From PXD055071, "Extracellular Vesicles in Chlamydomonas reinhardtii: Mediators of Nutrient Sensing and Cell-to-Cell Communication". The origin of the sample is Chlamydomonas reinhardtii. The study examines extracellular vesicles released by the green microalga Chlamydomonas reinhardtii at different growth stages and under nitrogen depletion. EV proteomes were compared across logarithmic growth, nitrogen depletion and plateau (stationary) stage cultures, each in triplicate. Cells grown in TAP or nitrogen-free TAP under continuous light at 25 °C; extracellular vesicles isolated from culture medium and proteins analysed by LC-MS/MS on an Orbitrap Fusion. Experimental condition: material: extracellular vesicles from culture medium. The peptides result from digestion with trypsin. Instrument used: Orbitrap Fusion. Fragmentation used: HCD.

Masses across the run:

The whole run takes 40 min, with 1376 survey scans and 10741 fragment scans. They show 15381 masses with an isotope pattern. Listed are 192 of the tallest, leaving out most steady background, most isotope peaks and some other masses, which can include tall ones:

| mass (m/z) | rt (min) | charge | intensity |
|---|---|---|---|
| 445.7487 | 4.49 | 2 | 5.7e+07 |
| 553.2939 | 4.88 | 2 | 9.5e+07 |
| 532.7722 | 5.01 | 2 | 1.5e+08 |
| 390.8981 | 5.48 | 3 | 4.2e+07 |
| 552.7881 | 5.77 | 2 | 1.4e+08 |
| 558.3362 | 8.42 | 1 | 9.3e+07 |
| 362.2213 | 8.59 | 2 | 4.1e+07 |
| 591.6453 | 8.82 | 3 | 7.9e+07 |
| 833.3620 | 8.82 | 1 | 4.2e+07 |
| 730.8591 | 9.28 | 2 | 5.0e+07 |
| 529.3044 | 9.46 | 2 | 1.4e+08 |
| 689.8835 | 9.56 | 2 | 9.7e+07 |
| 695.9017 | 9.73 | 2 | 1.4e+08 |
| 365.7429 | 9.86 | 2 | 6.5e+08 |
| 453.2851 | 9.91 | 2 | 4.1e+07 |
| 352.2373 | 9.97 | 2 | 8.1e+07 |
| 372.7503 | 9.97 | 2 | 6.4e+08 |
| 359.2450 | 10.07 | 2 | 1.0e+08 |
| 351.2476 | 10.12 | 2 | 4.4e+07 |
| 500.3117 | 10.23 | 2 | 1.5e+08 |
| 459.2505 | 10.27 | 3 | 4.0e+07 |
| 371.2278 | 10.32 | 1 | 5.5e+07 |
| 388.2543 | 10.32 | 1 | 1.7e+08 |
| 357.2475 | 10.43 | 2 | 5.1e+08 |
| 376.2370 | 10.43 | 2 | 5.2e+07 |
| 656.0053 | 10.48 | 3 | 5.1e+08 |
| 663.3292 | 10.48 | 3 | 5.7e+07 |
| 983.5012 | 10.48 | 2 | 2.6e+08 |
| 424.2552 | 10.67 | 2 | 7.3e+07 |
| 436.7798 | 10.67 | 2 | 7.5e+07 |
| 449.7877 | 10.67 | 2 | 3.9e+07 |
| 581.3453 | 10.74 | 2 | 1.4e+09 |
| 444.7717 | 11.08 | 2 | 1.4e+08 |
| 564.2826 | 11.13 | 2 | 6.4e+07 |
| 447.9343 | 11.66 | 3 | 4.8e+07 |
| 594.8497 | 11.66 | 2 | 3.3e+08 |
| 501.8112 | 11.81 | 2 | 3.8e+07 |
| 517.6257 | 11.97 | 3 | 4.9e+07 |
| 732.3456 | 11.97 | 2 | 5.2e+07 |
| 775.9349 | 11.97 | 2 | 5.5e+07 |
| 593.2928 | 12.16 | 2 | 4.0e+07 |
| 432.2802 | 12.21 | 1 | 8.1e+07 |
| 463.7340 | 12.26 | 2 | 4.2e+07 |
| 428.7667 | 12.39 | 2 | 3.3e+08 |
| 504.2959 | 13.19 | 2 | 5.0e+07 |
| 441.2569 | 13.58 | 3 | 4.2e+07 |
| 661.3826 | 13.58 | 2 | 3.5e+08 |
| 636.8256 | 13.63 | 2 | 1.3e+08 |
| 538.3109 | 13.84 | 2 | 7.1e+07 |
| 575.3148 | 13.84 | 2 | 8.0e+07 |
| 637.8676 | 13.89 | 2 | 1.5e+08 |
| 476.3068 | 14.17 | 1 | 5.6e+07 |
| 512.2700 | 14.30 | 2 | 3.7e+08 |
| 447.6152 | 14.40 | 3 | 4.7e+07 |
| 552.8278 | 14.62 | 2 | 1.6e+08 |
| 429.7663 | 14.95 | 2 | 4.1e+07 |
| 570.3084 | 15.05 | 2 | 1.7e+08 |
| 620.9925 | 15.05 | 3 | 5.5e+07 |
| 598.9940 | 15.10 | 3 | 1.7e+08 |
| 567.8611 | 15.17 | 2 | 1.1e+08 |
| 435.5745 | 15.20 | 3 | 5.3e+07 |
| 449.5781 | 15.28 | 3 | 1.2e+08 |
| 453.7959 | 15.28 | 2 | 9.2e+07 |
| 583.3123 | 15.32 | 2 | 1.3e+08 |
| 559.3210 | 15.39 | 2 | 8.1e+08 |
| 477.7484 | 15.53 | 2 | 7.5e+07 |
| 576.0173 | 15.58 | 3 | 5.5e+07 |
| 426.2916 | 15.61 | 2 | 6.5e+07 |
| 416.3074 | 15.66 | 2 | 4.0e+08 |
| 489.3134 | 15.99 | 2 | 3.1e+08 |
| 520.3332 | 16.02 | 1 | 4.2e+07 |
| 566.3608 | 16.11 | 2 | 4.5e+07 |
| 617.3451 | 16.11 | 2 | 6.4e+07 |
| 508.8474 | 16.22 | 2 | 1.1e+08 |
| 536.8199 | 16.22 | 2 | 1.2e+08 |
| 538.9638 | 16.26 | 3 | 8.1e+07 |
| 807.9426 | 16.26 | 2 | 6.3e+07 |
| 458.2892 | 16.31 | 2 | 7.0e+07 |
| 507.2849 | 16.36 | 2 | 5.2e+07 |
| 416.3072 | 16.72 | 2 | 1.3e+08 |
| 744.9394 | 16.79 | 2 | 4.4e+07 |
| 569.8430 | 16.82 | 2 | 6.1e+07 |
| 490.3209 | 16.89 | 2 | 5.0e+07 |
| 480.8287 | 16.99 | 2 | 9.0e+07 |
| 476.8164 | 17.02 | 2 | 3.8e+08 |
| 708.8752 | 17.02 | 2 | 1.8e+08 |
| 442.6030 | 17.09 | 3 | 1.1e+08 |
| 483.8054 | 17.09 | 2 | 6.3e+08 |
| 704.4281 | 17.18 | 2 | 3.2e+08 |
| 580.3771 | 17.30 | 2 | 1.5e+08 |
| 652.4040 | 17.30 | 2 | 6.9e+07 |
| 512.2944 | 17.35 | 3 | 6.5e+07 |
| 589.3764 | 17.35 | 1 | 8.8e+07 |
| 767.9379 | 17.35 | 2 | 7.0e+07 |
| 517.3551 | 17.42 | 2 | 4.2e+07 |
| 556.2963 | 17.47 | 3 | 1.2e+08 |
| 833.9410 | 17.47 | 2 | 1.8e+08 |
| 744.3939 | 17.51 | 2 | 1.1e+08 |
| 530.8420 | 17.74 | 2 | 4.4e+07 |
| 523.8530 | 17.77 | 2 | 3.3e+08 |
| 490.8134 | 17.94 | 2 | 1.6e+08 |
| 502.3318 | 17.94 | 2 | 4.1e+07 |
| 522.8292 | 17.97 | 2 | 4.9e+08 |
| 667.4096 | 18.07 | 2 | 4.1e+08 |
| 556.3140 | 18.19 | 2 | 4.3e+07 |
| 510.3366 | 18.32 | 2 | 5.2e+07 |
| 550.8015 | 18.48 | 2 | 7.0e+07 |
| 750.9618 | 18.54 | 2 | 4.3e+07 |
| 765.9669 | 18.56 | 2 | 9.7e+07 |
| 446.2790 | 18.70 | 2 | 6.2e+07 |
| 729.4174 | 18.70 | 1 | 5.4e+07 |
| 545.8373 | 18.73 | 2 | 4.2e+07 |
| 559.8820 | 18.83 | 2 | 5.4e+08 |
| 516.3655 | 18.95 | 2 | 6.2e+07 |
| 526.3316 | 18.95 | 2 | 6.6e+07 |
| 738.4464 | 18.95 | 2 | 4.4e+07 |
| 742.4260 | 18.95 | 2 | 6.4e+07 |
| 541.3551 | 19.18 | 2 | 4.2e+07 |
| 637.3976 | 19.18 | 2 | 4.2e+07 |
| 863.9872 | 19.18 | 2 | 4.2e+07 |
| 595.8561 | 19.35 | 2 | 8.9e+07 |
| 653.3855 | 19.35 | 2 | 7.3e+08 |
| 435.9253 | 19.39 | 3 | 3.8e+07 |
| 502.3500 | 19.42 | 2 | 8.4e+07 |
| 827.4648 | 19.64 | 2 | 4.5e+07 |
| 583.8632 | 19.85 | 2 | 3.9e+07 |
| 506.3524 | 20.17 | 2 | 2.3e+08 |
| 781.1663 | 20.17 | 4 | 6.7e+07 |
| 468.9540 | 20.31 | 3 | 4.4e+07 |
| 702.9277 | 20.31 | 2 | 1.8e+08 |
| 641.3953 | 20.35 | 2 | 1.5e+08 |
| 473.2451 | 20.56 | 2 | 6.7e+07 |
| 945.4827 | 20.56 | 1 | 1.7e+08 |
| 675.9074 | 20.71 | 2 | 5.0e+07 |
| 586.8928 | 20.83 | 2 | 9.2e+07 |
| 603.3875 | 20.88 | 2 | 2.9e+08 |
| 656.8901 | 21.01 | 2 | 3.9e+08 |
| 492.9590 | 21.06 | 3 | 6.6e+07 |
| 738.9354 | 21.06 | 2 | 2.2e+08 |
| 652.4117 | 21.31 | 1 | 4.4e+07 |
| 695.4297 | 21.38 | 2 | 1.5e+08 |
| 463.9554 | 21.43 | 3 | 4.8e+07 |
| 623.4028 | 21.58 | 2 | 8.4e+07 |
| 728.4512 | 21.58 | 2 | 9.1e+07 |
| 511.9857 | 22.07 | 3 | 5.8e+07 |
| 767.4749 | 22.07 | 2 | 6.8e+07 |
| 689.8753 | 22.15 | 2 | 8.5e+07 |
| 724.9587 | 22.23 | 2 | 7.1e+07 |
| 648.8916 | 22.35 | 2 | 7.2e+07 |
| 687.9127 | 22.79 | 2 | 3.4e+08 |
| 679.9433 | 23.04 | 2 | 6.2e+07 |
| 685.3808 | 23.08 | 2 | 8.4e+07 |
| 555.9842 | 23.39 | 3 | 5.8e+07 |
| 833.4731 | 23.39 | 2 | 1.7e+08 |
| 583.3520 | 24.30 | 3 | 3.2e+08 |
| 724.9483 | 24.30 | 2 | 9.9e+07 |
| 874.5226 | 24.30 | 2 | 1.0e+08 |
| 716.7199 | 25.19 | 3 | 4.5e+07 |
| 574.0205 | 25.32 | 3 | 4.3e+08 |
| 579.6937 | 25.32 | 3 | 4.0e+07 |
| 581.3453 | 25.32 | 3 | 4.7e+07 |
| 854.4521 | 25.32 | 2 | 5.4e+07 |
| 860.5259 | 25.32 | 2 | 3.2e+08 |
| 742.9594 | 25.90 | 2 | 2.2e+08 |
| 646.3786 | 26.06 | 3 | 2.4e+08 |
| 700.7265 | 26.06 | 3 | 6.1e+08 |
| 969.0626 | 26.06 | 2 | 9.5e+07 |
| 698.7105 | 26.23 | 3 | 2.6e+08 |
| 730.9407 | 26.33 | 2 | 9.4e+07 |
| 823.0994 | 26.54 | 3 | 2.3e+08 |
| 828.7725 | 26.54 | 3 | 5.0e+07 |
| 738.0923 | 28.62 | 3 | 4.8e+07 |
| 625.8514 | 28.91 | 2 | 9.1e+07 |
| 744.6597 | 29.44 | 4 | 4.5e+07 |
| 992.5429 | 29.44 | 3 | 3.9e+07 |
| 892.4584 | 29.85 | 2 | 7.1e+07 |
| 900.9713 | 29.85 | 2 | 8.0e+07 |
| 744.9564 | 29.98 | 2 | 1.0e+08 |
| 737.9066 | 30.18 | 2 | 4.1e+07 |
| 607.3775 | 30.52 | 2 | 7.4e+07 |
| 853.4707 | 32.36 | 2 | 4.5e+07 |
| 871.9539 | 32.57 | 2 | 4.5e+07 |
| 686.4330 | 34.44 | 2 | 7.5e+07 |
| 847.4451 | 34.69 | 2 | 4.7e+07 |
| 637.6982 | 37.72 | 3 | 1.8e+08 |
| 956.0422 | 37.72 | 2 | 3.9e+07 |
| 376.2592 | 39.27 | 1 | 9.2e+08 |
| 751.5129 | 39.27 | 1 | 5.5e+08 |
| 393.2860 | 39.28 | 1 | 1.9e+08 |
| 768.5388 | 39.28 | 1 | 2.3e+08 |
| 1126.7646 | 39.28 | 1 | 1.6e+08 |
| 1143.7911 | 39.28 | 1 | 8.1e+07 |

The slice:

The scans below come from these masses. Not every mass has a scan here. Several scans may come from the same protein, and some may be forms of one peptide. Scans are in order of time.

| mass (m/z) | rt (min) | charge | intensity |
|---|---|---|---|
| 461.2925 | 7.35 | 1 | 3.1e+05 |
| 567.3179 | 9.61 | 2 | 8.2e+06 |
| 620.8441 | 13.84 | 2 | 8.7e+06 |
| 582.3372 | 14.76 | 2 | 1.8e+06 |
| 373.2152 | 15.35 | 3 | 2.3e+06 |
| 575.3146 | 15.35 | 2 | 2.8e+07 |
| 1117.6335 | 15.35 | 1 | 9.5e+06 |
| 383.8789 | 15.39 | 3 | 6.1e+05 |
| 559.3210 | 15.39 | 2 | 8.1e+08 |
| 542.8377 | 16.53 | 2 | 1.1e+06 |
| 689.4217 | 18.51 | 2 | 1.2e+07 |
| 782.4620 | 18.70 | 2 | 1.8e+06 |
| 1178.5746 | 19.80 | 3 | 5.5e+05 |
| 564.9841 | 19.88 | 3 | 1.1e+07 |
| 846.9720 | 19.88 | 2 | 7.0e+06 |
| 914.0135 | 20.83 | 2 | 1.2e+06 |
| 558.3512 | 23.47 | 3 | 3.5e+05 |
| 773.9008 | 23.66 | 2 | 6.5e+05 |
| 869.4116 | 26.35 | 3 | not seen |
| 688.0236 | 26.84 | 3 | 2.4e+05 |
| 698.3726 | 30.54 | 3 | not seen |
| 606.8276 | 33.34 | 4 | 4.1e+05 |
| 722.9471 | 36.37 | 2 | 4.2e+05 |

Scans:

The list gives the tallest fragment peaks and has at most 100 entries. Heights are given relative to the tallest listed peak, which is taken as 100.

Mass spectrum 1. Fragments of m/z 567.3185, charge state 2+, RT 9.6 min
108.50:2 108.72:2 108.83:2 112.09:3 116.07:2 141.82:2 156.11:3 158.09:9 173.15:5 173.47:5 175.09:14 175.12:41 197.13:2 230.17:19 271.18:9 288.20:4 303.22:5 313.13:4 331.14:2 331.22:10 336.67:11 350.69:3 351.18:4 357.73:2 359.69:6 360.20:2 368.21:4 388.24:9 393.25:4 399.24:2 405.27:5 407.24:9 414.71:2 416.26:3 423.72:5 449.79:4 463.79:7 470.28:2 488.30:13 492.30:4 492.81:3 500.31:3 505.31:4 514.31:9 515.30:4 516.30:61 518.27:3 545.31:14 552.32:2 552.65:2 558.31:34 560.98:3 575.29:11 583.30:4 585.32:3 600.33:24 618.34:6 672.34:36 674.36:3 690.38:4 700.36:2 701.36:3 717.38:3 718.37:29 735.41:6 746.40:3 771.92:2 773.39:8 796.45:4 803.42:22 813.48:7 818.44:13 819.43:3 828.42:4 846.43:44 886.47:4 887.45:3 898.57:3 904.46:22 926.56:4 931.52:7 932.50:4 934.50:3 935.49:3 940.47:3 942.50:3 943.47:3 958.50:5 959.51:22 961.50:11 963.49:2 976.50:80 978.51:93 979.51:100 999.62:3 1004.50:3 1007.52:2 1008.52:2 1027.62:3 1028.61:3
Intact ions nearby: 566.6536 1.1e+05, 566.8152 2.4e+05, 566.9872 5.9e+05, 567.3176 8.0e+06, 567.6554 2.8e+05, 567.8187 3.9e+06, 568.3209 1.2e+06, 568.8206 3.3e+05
Proposed peptides:
#1 [TMT6plex]-TGQW[Oxidation]QLR	good, 90%
Source protein: Uncharacterized protein (CHLRE_09g392867v5, A0A2K3DCH9)
Peak assignments: [(175.12, "y1"), (288.20, "y2"), (416.26, "y3"), (618.34, "y4"), (746.40, "y5"), (803.42, "y6"), (331.22, "b1"), (388.24, "b2"), (516.30, "b3"), (718.37, "b4"), (846.43, "b5"), (959.51, "b6"), (158.09, "y1-NH3"), (271.18, "y2-NH3"), (399.24, "y3-NH3"), (600.33, "y4-H2O"), (700.36, "b4-H2O"), (828.42, "b5-H2O"), (942.50, "b6-NH3"), (303.22, "a1"), (488.30, "a3"), (690.38, "a4"), (818.44, "a5"), (931.52, "a6"), (558.31, "parent-H2O 2+"), (112.09, "imm R-NH3"), (230.17, "tag ion")]

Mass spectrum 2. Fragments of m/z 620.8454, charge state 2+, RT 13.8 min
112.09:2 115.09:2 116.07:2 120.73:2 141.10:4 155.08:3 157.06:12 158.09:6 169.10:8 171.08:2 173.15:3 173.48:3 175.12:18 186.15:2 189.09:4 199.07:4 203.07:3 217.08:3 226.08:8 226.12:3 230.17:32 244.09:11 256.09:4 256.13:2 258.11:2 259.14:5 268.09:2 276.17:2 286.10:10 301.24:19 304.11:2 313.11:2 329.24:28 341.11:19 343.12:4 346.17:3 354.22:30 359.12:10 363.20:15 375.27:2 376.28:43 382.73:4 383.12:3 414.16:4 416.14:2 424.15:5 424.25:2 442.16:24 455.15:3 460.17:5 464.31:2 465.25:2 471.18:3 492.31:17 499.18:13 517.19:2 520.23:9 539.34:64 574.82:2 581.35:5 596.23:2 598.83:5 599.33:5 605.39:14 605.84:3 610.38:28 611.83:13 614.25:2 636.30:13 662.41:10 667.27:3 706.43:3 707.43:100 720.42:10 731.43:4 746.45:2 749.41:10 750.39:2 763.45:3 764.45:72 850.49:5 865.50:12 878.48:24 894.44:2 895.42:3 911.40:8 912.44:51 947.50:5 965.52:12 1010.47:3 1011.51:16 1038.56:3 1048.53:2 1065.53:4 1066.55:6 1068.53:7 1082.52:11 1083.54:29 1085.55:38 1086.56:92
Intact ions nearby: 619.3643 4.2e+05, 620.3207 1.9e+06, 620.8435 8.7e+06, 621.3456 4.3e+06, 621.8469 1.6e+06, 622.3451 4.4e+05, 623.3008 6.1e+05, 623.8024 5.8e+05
Proposed peptides:
#1 [TMT6plex]-VYLGSESTR	good, 90%
Source protein: Photosystem I iron-sulfur center (psaC, Q00914)
Peak assignments: [(175.12, "y1"), (276.17, "y2"), (363.20, "y3"), (636.30, "y6"), (912.44, "y8"), (329.24, "b1"), (492.31, "b2"), (605.39, "b3"), (662.41, "b4"), (878.48, "b6"), (965.52, "b7"), (158.09, "y1-NH3"), (259.14, "y2-NH3"), (346.17, "y3-NH3"), (894.44, "y8-H2O"), (895.42, "y8-NH3"), (731.43, "b5-H2O"), (947.50, "b7-H2O"), (301.24, "a1"), (464.31, "a2"), (850.49, "a6"), (611.83, "parent-H2O 2+"), (286.10, "int(SES-H2O)"), (304.11, "int(SES)"), (112.09, "imm R-NH3"), (230.17, "tag ion")]

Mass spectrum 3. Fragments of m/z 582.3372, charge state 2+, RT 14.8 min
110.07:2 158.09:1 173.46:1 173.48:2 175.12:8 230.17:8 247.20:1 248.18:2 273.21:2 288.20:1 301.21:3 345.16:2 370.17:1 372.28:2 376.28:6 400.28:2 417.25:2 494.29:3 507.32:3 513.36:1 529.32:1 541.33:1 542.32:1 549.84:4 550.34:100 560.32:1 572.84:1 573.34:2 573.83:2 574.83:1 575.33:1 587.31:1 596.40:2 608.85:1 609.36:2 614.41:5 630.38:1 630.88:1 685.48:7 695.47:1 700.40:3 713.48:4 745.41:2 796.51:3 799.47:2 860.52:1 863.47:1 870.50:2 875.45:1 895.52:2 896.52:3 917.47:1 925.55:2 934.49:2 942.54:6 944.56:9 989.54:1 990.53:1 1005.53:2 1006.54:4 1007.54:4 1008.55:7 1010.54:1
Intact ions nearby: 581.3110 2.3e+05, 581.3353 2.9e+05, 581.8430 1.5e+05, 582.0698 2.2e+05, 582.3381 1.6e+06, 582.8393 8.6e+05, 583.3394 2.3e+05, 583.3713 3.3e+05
Proposed peptides:
#1 [TMT6plex]-AVLTVM[Oxidation]ER	good, 90%
Source protein: Importin subunit alpha (CHLRE_02g094350v5, A0A2K3E1G3)
Peak assignments: [(175.12, "y1"), (863.47, "y7"), (301.21, "b1"), (400.28, "b2"), (513.36, "b3"), (614.41, "b4"), (713.48, "b5"), (860.52, "b6"), (989.54, "b7"), (158.09, "y1-NH3"), (587.31, "y5-CH4SO"), (700.40, "y6-CH4SO"), (799.47, "y7-CH4SO"), (596.40, "b4-H2O"), (695.47, "b5-H2O"), (273.21, "a1"), (372.28, "a2"), (685.48, "a5"), (550.34, "parent-CH4SO 2+"), (573.34, "parent-H2O 2+"), (573.83, "parent-NH3 2+"), (230.17, "tag ion"), (990.53, "b7 13C")]

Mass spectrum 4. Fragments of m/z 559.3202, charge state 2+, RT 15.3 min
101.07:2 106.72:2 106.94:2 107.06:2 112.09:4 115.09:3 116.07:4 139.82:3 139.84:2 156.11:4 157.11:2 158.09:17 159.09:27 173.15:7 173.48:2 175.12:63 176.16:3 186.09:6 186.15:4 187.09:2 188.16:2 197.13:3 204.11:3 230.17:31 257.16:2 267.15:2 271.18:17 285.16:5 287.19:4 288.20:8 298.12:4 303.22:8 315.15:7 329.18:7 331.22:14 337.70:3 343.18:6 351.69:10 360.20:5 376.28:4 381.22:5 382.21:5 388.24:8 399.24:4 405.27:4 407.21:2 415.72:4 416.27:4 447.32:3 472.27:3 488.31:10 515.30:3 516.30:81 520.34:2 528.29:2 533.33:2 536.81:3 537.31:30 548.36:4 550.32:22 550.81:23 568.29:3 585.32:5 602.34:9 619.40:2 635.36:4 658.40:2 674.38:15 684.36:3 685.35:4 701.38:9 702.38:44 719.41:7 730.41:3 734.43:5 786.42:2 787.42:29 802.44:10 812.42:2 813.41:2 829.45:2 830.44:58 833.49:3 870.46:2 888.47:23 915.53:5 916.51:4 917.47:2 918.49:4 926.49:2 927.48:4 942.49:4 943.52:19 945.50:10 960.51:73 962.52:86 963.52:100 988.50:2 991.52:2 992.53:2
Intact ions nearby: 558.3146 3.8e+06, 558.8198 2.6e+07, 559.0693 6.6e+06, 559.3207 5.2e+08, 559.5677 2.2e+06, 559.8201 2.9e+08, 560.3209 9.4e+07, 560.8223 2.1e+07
Relative to scan 1, the neutral mass is about 16.00 Da lighter. The peaks in common include scan 1's b1, b2, b3, y1 and y2. Shifted by that mass: that scan's b4 to 702.38, b5 to 830.44, b6 to 943.52, y4 to 602.34, y6 to 787.42.
Proposed peptides:
#1 [TMT6plex]-TGQWQLR	firm, 98%
Source protein: Uncharacterized protein (CHLRE_09g392867v5, A0A2K3DCH9)
Peak assignments: [(175.12, "y1"), (288.20, "y2"), (602.34, "y4"), (787.42, "y6"), (331.22, "b1"), (388.24, "b2"), (516.30, "b3"), (702.38, "b4"), (830.44, "b5"), (943.52, "b6"), (157.11, "y1-H2O"), (158.09, "y1-NH3"), (271.18, "y2-NH3"), (399.24, "y3-NH3"), (585.32, "y4-NH3"), (685.35, "b4-NH3"), (812.42, "b5-H2O"), (813.41, "b5-NH3"), (926.49, "b6-NH3"), (303.22, "a1"), (488.31, "a3"), (674.38, "a4"), (802.44, "a5"), (915.53, "a6"), (550.32, "parent-H2O 2+"), (186.09, "int(GQ)"), (315.15, "int(QW)"), (101.07, "imm Q"), (112.09, "imm R-NH3"), (159.09, "imm W"), (230.17, "tag ion"), (550.81, "parent-H2O 2+ 13C")]

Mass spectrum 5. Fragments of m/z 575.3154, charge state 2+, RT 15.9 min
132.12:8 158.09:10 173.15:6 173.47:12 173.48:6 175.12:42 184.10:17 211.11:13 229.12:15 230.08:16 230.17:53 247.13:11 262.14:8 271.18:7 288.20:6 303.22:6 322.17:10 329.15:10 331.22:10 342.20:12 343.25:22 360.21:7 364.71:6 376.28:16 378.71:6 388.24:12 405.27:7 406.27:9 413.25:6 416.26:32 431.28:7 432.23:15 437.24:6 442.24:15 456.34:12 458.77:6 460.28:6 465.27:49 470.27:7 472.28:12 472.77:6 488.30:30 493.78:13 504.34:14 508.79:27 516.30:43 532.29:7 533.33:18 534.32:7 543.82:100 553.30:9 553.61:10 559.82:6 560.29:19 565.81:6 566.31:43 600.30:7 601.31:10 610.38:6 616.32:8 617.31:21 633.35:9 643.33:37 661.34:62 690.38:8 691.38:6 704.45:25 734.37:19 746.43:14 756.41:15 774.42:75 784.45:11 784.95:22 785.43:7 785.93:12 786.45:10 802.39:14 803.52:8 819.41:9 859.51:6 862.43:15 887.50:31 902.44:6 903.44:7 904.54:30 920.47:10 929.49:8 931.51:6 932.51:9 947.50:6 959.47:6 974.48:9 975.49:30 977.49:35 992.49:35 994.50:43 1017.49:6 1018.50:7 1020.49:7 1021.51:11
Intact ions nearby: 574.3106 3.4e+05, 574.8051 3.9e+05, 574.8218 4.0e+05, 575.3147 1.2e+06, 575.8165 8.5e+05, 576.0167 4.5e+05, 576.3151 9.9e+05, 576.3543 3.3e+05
Against scan 4, the neutral mass is about 31.99 Da heavier. Recurring here: scan 4's b1, b2, b3, y1 and y2. Moved by the same mass: scan 4's b4 to 734.37, b5 to 862.43, y6 to 819.41.
Proposed peptides:
#1 [TMT6plex]-TGQW[Dioxidation]QLR	good, 90%
Source protein: Uncharacterized protein (CHLRE_09g392867v5, A0A2K3DCH9)
Peak assignments: [(175.12, "y1"), (288.20, "y2"), (416.26, "y3"), (819.41, "y6"), (331.22, "b1"), (388.24, "b2"), (516.30, "b3"), (734.37, "b4"), (862.43, "b5"), (158.09, "y1-NH3"), (271.18, "y2-NH3"), (616.32, "y4-H2O"), (303.22, "a1"), (488.30, "a3"), (566.31, "parent-H2O 2+"), (230.17, "tag ion")]

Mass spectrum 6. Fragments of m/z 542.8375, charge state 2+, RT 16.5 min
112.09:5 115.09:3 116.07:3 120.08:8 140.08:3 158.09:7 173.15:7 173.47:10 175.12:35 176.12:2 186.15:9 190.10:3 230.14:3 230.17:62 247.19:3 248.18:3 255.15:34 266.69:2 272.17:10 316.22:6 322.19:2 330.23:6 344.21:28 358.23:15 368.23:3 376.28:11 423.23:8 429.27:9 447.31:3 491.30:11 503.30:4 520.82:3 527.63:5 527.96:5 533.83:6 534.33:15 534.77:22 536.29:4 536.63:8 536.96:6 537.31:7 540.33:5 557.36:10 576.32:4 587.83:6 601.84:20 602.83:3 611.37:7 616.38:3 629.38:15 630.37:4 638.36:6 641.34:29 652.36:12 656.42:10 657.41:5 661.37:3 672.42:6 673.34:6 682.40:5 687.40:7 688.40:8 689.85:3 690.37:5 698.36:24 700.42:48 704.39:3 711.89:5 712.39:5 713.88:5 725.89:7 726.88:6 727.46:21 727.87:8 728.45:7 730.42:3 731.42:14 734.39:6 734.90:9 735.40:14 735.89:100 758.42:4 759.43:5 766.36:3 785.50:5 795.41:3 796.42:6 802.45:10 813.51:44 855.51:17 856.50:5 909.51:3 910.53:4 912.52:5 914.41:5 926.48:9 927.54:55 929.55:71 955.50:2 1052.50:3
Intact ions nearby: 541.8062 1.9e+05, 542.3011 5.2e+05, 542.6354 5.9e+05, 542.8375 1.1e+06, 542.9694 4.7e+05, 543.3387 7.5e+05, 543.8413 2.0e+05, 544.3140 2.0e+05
Proposed peptides:
#1 [TMT6plex]-QALSALPR	firm, 98%
Source protein: Importin subunit alpha (CHLRE_02g094350v5, A0A2K3E1G3)
Peak assignments: [(175.12, "y1"), (272.17, "y2"), (656.42, "y6"), (358.23, "b1"), (429.27, "b2"), (629.38, "b4"), (700.42, "b5"), (813.51, "b6"), (158.09, "y1-NH3"), (255.15, "y2-NH3"), (368.23, "y3-NH3"), (611.37, "b4-H2O"), (682.40, "b5-H2O"), (330.23, "a1"), (672.42, "a5"), (533.83, "parent-H2O 2+"), (534.33, "parent-NH3 2+"), (112.09, "imm R-NH3"), (230.17, "tag ion"), (176.12, "y1 13C")]

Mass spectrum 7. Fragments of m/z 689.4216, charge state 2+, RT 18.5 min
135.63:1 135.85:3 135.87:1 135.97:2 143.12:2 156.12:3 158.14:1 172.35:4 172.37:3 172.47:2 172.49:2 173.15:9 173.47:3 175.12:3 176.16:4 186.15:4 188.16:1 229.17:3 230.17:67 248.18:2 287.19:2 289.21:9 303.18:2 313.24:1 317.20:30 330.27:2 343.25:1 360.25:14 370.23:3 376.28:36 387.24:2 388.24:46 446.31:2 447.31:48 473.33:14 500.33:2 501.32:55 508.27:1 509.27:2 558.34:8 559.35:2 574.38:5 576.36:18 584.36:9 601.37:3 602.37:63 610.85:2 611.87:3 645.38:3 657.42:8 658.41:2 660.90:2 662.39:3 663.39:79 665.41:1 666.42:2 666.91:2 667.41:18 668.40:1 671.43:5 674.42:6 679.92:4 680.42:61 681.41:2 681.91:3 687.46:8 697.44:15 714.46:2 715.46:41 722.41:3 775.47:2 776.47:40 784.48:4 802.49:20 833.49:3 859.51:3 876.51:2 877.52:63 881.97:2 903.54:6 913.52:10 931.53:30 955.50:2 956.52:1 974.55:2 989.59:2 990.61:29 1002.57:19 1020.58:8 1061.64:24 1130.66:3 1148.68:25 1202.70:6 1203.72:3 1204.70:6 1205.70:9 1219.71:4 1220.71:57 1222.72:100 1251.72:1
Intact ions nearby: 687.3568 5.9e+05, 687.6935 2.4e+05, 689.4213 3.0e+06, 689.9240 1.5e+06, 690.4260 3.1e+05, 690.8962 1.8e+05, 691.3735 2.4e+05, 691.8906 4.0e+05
Proposed peptides:
#1 [TMT6plex]-SALTISEAK[TMT6plex]	firm, 99%
Source protein: Uncharacterized protein (CHLRE_09g392867v5, A0A2K3DCH9)
Peak assignments: [(376.28, "y1"), (447.31, "y2"), (576.36, "y3"), (663.39, "y4"), (776.47, "y5"), (877.52, "y6"), (990.61, "y7"), (1061.64, "y8"), (317.20, "b1"), (388.24, "b2"), (501.32, "b3"), (602.37, "b4"), (715.46, "b5"), (802.49, "b6"), (931.53, "b7"), (1002.57, "b8"), (558.34, "y3-H2O"), (645.38, "y4-H2O"), (859.51, "y6-H2O"), (370.23, "b2-H2O"), (584.36, "b4-H2O"), (697.44, "b5-H2O"), (784.48, "b6-H2O"), (913.52, "b7-H2O"), (289.21, "a1"), (360.25, "a2"), (473.33, "a3"), (574.38, "a4"), (687.46, "a5"), (903.54, "a7"), (680.42, "parent-H2O 2+"), (230.17, "tag ion")]

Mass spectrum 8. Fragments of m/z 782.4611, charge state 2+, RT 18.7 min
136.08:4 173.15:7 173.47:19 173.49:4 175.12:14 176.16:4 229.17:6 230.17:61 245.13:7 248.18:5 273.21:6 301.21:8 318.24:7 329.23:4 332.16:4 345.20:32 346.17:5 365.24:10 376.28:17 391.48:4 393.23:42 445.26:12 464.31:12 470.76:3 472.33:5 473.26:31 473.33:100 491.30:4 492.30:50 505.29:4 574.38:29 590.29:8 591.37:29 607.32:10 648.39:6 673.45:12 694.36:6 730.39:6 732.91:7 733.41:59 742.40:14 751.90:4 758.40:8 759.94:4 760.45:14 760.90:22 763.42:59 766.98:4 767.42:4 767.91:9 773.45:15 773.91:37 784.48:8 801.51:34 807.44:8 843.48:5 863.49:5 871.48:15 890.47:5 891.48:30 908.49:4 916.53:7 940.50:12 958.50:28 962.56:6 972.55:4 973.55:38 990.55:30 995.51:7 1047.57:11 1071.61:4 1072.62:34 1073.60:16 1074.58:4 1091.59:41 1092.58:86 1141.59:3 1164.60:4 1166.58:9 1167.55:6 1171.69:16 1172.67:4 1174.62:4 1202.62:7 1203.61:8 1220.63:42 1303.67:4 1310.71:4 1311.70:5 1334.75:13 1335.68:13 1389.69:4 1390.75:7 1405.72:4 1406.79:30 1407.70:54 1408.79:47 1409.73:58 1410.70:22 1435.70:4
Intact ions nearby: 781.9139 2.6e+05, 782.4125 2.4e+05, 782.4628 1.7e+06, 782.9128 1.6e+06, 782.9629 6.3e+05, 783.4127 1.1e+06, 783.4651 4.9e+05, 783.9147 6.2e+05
Proposed peptides:
#1 [TMT6plex]-YVVGDQVTPK[TMT6plex]	firm, 99%
Source protein: Uncharacterized protein (CHLRE_09g392867v5, A0A2K3DCH9)
Peak assignments: [(376.28, "y1"), (473.33, "y2"), (574.38, "y3"), (673.45, "y4"), (801.51, "y5"), (916.53, "y6"), (973.55, "y7"), (1072.62, "y8"), (1171.69, "y9"), (393.23, "b1"), (492.30, "b2"), (591.37, "b3"), (648.39, "b4"), (763.42, "b5"), (891.48, "b6"), (990.55, "b7"), (1091.59, "b8"), (784.48, "y5-NH3"), (972.55, "b7-H2O"), (365.24, "a1"), (464.31, "a2"), (863.49, "a6"), (773.45, "parent-H2O 2+"), (136.08, "imm Y"), (230.17, "tag ion")]

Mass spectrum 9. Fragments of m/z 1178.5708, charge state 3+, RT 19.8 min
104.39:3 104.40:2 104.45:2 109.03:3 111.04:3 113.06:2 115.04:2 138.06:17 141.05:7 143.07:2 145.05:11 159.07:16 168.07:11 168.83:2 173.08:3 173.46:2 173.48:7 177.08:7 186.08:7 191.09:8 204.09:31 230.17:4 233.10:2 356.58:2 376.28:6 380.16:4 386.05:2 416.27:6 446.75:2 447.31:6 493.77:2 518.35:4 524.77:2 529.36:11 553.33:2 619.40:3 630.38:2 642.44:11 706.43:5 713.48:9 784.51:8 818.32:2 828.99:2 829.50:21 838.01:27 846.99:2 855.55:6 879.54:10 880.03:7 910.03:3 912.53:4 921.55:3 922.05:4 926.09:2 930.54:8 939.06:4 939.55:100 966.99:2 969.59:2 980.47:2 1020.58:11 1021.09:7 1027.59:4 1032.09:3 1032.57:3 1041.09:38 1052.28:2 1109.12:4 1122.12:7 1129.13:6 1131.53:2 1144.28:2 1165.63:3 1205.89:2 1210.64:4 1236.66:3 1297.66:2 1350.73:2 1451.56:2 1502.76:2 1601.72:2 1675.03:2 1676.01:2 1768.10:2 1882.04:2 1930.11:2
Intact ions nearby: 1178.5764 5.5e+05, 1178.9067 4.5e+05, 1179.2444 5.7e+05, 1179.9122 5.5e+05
Proposed peptides:
#1 [TMT6plex]-SVIIAAANSTAAK[TMT6plex] plus an N-glycan near 1858 Da; its composition is open, taking the precursor as the M+1 isotope peak	good, 90%
Source protein: Uncharacterized protein (CHLRE_09g392867v5, A0A2K3DCH9)
Peak assignments: [(376.28, "y1"), (447.31, "y2"), (518.35, "y3"), (619.40, "y4"), (706.43, "y5"), (630.38, "y11 2+"), (416.27, "b2"), (529.36, "b3"), (642.44, "b4"), (713.48, "b5"), (784.51, "b6"), (855.55, "b7"), (969.59, "b8"), (138.06, "ox HexNAc fragment"), (168.07, "ox HexNAc-2H2O"), (186.08, "ox HexNAc-H2O"), (204.09, "ox HexNAc"), (838.01, "Y0 2+"), (939.55, "Y1 2+"), (1041.09, "Y2 2+"), (1122.12, "Y3 2+"), (1675.03, "Y0"), (230.17, "tag ion")]

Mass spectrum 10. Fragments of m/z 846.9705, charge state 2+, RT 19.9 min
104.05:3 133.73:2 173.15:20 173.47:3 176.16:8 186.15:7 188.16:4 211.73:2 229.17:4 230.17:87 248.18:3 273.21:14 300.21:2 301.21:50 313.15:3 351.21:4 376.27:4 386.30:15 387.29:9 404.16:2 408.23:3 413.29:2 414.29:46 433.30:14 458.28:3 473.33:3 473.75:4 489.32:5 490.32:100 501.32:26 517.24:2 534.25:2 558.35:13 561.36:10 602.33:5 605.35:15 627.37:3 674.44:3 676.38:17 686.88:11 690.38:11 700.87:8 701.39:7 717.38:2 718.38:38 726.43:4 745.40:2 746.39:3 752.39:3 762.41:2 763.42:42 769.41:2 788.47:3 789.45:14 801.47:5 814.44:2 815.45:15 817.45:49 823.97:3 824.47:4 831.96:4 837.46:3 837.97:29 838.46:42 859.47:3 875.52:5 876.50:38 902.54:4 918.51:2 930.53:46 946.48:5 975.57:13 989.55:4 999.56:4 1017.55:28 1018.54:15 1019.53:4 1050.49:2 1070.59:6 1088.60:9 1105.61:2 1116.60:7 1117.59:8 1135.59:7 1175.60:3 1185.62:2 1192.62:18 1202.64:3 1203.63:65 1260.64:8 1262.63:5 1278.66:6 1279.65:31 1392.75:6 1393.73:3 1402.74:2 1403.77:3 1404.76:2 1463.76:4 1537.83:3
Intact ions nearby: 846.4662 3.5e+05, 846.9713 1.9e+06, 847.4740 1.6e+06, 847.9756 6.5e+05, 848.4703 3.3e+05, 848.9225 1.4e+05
Proposed peptides:
#1 [TMT6plex]-AISGC[Carbamidomethyl]VLSAD[Carbamidomethyl]GK[TMT6plex]	speculative, 30%
Source protein: Uncharacterized protein (CHLRE_09g392867v5, A0A2K3DCH9), if the peptide is right
Peak assignments: [(376.27, "y1"), (433.30, "y2"), (605.35, "y3"), (676.38, "y4"), (763.42, "y5"), (876.50, "y6"), (975.57, "y7"), (1135.59, "y8"), (1192.62, "y9"), (1279.65, "y10"), (1392.75, "y11"), (301.21, "b1"), (414.29, "b2"), (501.32, "b3"), (558.35, "b4"), (718.38, "b5"), (817.45, "b6"), (930.53, "b7"), (1017.55, "b8"), (1088.60, "b9"), (1260.64, "b10"), (745.40, "y5-H2O"), (746.39, "y5-NH3"), (859.47, "y6-NH3"), (1117.59, "y8-H2O"), (1175.60, "y9-NH3"), (1262.63, "y10-NH3"), (999.56, "b8-H2O"), (1070.59, "b9-H2O"), (273.21, "a1"), (386.30, "a2"), (473.33, "a3"), (690.38, "a5"), (789.45, "a6"), (902.54, "a7"), (837.97, "parent-H2O 2+"), (838.46, "parent-NH3 2+"), (404.16, "int(SGC[Carbamidomethyl]V)"), (230.17, "tag ion")]

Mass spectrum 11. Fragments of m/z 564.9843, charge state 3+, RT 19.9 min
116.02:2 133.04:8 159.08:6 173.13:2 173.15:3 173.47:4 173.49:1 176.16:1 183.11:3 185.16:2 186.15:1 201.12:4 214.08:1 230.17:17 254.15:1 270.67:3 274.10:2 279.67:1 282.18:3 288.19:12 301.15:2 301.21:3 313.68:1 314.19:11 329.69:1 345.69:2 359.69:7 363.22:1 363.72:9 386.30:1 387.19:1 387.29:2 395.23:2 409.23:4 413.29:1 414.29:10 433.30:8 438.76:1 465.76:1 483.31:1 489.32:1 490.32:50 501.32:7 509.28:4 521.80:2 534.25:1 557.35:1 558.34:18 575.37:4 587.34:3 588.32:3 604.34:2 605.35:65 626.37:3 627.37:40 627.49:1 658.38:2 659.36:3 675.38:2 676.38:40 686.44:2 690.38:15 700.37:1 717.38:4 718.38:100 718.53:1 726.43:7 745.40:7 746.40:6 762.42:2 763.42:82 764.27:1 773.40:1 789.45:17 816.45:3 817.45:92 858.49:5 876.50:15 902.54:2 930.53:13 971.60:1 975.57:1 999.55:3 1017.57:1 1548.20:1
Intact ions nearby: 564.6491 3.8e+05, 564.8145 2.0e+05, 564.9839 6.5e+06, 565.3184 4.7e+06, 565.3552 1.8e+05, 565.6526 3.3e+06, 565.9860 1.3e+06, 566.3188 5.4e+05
Proposed peptides:
#1 [TMT6plex]-AISGC[Carbamidomethyl]VLSAD[Carbamidomethyl]GK[TMT6plex]	tentative, 50%
Source protein: Uncharacterized protein (CHLRE_09g392867v5, A0A2K3DCH9), if the peptide is right
Peak assignments: [(433.30, "y2"), (605.35, "y3"), (676.38, "y4"), (763.42, "y5"), (876.50, "y6"), (438.76, "y6 2+"), (975.57, "y7"), (301.21, "b1"), (414.29, "b2"), (501.32, "b3"), (558.34, "b4"), (718.38, "b5"), (817.45, "b6"), (930.53, "b7"), (1017.57, "b8"), (587.34, "y3-H2O"), (588.32, "y3-NH3"), (658.38, "y4-H2O"), (659.36, "y4-NH3"), (329.69, "y4-H2O 2+"), (745.40, "y5-H2O"), (746.40, "y5-NH3"), (858.49, "y6-H2O"), (483.31, "b3-H2O"), (700.37, "b5-H2O"), (999.55, "b8-H2O"), (386.30, "a2"), (690.38, "a5"), (789.45, "a6"), (902.54, "a7"), (159.08, "int(SA)"), (173.13, "int(IS-CO)"), (183.11, "int(IS-H2O)"), (201.12, "int(IS)"), (133.04, "imm C(cam)"), (230.17, "tag ion")]

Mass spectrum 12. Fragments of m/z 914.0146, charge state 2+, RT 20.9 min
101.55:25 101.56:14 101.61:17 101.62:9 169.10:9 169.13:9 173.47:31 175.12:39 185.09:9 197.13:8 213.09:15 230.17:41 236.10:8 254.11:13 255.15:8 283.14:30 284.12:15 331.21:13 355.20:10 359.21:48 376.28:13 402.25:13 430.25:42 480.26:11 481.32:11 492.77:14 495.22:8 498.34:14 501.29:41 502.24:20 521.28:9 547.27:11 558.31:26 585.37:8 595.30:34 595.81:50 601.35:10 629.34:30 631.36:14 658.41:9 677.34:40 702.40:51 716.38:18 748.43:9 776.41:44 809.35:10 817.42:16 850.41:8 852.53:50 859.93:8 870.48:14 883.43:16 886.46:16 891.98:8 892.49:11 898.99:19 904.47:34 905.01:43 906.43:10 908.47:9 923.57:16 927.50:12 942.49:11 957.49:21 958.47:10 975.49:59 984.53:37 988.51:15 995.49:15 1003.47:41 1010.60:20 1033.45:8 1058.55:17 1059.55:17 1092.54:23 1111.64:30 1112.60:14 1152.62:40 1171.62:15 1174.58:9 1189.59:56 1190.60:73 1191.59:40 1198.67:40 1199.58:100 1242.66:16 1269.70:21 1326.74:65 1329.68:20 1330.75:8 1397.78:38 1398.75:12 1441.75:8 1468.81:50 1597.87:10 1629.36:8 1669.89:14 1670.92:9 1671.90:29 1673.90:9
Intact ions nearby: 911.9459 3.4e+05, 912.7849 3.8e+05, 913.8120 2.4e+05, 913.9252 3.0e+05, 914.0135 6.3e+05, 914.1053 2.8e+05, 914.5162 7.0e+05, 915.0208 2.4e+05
Proposed peptides:
#1 [TMT6plex]-EAAGASTSAPVASPLLR	firm, 99%
Source protein: Importin subunit alpha (CHLRE_02g094350v5, A0A2K3E1G3)
Peak assignments: [(175.12, "y1"), (498.34, "y4"), (585.37, "y5"), (852.53, "y8"), (923.57, "y9"), (1010.60, "y10"), (1111.64, "y11"), (1198.67, "y12"), (1269.70, "y13"), (1326.74, "y14"), (1397.78, "y15"), (1468.81, "y16"), (359.21, "b1"), (430.25, "b2"), (501.29, "b3"), (558.31, "b4"), (629.34, "b5"), (716.38, "b6"), (817.42, "b7"), (975.49, "b9"), (1171.62, "b11"), (1242.66, "b12"), (1329.68, "b13"), (481.32, "y4-NH3"), (886.46, "b8-H2O"), (957.49, "b9-H2O"), (331.21, "a1"), (402.25, "a2"), (601.35, "a5"), (905.01, "parent-H2O 2+"), (355.20, "int(SAPV)"), (230.17, "tag ion")]

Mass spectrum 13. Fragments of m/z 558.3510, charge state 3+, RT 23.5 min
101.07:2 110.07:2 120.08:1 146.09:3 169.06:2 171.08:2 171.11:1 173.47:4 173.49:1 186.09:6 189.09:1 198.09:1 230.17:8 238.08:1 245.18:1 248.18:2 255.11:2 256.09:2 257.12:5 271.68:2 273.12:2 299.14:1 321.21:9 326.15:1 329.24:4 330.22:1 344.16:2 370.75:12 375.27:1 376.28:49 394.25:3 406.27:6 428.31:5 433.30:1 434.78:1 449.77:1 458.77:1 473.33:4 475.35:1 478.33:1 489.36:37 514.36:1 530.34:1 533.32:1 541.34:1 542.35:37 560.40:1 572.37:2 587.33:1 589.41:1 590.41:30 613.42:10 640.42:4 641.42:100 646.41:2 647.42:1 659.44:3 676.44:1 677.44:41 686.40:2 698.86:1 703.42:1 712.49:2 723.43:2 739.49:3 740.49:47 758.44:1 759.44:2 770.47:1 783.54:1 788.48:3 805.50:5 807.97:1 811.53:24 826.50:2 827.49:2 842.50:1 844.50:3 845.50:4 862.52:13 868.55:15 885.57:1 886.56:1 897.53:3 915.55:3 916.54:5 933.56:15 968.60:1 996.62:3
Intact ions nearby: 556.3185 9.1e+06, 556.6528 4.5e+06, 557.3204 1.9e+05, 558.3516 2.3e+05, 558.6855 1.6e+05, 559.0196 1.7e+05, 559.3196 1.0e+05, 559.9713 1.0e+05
Proposed peptides:
#1 [TMT6plex]-VVNVVAGQSTLK[TMT6plex]	firm, 99%
Source protein: Uncharacterized protein (CHLRE_09g392867v5, A0A2K3DCH9)
Peak assignments: [(376.28, "y1"), (489.36, "y2"), (245.18, "y2 2+"), (590.41, "y3"), (677.44, "y4"), (805.50, "y5"), (862.52, "y6"), (933.56, "y7"), (329.24, "b1"), (428.31, "b2"), (542.35, "b3"), (641.42, "b4"), (740.49, "b5"), (811.53, "b6"), (868.55, "b7"), (330.22, "y4-H2O 2+"), (394.25, "y5-H2O 2+"), (844.50, "y6-H2O"), (845.50, "y6-NH3"), (915.55, "y7-H2O"), (916.54, "y7-NH3"), (458.77, "y7-NH3 2+"), (514.36, "a3"), (613.42, "a4"), (712.49, "a5"), (171.08, "int(ST-H2O)"), (171.11, "int(VA)"), (186.09, "int(GQ)"), (189.09, "int(ST)"), (255.11, "int(GQS-H2O)"), (257.12, "int(AGQ)"), (273.12, "int(GQS)"), (344.16, "int(AGQS)"), (101.07, "imm Q"), (230.17, "tag ion")]

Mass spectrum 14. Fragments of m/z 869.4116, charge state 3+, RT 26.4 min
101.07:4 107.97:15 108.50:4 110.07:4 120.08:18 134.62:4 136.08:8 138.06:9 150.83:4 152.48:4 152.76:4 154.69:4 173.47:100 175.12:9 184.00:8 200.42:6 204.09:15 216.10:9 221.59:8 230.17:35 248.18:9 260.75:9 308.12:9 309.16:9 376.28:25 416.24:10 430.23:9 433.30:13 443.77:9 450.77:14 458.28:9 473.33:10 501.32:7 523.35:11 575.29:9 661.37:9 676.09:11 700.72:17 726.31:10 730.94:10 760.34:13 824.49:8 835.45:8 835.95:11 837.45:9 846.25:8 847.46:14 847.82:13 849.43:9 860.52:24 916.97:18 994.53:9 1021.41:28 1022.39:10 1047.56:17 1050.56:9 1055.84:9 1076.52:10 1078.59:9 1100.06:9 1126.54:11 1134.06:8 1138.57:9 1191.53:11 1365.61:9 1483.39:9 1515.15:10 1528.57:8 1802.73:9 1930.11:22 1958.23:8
Proposed peptides: no peptide assigned

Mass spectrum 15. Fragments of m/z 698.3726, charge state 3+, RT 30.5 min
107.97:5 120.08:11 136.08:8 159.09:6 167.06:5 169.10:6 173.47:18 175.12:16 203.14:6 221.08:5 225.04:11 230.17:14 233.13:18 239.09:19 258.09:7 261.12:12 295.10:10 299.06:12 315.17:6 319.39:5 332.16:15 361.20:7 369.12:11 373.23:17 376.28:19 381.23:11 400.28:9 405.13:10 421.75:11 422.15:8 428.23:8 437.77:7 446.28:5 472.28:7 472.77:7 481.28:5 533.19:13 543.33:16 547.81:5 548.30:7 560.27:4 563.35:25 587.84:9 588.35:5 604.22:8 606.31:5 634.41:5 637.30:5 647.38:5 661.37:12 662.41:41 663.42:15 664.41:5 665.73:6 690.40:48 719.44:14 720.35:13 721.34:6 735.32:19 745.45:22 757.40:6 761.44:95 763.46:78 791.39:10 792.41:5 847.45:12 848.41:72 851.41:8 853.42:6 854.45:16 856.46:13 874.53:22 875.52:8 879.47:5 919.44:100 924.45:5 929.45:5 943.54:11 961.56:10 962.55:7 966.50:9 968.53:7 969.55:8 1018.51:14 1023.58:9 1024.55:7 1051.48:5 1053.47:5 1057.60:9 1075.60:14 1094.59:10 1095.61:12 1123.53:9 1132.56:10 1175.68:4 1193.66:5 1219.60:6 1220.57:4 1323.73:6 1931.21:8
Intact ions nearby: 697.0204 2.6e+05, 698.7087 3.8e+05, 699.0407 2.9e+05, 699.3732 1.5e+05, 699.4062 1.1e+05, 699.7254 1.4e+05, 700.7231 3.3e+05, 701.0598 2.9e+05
Proposed peptides:
#1 [TMT6plex]-EALFALSNVAGANC[Carbamidomethyl]ATVR	firm, 99%
Source protein: Importin subunit alpha (CHLRE_02g094350v5, A0A2K3E1G3)
Peak assignments: [(175.12, "y1"), (446.28, "y4"), (606.31, "y5"), (720.35, "y6"), (791.39, "y7"), (848.41, "y8"), (919.44, "y9"), (1018.51, "y10"), (1132.56, "y11"), (1219.60, "y12"), (543.33, "b3"), (690.40, "b4"), (761.44, "b5"), (874.53, "b6"), (961.56, "b7"), (1075.60, "b8"), (943.54, "b7-H2O"), (1057.60, "b8-H2O"), (662.41, "a4"), (315.17, "int(LSN)"), (120.08, "imm F"), (230.17, "tag ion")]

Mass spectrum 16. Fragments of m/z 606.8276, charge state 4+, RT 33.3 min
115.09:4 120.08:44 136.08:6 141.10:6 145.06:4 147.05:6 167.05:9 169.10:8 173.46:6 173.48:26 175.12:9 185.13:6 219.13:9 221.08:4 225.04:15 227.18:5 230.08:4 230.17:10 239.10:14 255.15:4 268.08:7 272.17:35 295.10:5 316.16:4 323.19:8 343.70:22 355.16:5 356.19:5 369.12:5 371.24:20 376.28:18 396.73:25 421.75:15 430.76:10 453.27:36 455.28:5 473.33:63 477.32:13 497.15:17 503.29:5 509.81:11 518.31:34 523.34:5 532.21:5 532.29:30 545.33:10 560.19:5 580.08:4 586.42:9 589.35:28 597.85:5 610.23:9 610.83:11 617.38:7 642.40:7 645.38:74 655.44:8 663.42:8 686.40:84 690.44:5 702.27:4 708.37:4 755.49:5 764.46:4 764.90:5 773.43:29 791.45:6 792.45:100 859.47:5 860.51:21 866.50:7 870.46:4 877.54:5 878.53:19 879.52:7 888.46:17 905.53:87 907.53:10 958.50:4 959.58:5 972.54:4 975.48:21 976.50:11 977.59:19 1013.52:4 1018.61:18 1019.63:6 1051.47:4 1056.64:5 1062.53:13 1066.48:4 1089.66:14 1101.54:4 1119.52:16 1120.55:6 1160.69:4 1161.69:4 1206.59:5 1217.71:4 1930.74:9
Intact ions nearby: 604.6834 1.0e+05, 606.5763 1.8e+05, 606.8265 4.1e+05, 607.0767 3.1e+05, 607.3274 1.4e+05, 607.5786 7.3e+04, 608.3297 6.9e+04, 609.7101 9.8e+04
Proposed peptides:
#1 [TMT6plex]-SSQLFLLAAGSGSSDSPAFVPR as its M+1 isotope	firm, 99%
Source protein: Uncharacterized protein (CHLRE_09g392867v5, A0A2K3DCH9)
Peak assignments: [(175.12, "y1"), (272.17, "y2"), (371.24, "y3"), (518.31, "y4"), (589.35, "y5"), (686.40, "y6"), (343.70, "y6 2+"), (773.43, "y7"), (888.46, "y8"), (1062.53, "y10"), (1206.59, "y12"), (532.29, "b3"), (645.38, "b4"), (792.45, "b5"), (905.53, "b6"), (1018.61, "b7"), (1089.66, "b8"), (1160.69, "b9"), (1217.71, "b10"), (255.15, "y2-NH3"), (1101.54, "y11-H2O"), (617.38, "a4"), (764.46, "a5"), (877.54, "a6"), (141.10, "int(PA-CO)"), (145.06, "int(GS)"), (169.10, "int(PA)"), (185.13, "int(LA)"), (227.18, "int(LL)"), (316.16, "int(PAF)"), (120.08, "imm F"), (230.17, "tag ion"), (1161.69, "b9 13C")]

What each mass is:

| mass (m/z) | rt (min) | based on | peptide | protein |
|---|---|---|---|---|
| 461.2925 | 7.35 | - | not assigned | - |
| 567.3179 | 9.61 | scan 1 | [TMT6plex]-TGQW[Oxidation]QLR | Uncharacterized protein (A0A2K3DCH9) |
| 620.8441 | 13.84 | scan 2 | [TMT6plex]-VYLGSESTR | psaC |
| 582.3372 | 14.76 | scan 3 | [TMT6plex]-AVLTVM[Oxidation]ER | Importin subunit alpha (A0A2K3E1G3) |
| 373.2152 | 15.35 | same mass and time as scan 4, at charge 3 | [TMT6plex]-TGQWQLR | Uncharacterized protein (A0A2K3DCH9) |
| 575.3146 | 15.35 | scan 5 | [TMT6plex]-TGQW[Dioxidation]QLR | Uncharacterized protein (A0A2K3DCH9) |
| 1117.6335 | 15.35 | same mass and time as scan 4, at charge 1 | [TMT6plex]-TGQWQLR | Uncharacterized protein (A0A2K3DCH9) |
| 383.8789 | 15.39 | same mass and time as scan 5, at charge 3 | [TMT6plex]-TGQW[Dioxidation]QLR | Uncharacterized protein (A0A2K3DCH9) |
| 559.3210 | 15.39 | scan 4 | [TMT6plex]-TGQWQLR | Uncharacterized protein (A0A2K3DCH9) |
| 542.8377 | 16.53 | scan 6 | [TMT6plex]-QALSALPR | Importin subunit alpha (A0A2K3E1G3) |
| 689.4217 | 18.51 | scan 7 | [TMT6plex]-SALTISEAK[TMT6plex] | Uncharacterized protein (A0A2K3DCH9) |
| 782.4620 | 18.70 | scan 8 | [TMT6plex]-YVVGDQVTPK[TMT6plex] | Uncharacterized protein (A0A2K3DCH9) |
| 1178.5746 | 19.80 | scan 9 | [TMT6plex]-SVIIAAANSTAAK[TMT6plex] plus an N-glycan near 1858 Da; its composition is open, taking the precursor as the M+1 isotope peak | Uncharacterized protein (A0A2K3DCH9) |
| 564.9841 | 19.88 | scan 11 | [TMT6plex]-AISGC[Carbamidomethyl]VLSAD[Carbamidomethyl]GK[TMT6plex] (uncertain) | Uncharacterized protein (A0A2K3DCH9), if the peptide is right |
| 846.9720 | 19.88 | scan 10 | [TMT6plex]-AISGC[Carbamidomethyl]VLSAD[Carbamidomethyl]GK[TMT6plex] (only a guess) | Uncharacterized protein (A0A2K3DCH9), if the peptide is right |
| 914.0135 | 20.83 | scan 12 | [TMT6plex]-EAAGASTSAPVASPLLR | Importin subunit alpha (A0A2K3E1G3) |
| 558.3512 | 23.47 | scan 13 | [TMT6plex]-VVNVVAGQSTLK[TMT6plex] | Uncharacterized protein (A0A2K3DCH9) |
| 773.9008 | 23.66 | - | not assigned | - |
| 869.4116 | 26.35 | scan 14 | not assigned | - |
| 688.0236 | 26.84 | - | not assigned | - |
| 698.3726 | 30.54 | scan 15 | [TMT6plex]-EALFALSNVAGANC[Carbamidomethyl]ATVR | Importin subunit alpha (A0A2K3E1G3) |
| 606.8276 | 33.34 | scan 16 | [TMT6plex]-SSQLFLLAAGSGSSDSPAFVPR as its M+1 isotope | Uncharacterized protein (A0A2K3DCH9) |
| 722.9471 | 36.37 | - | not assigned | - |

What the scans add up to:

- Scans 1, 4, 5, 7, 8, 9, 13 and 16: 6 peptides of Uncharacterized protein (CHLRE_09g392867v5, A0A2K3DCH9). These scans cover residues 55-66, 332-344, 376-382, 475-484, 696-717 and 719-727 of its 4389 residues. Scans 10 and 11 may belong here too.
- Scans 3, 6, 12 and 15: 4 peptides of Importin subunit alpha (CHLRE_02g094350v5, A0A2K3E1G3). These scans cover residues 389-413, 473-480 and 548-565 of its 721 residues.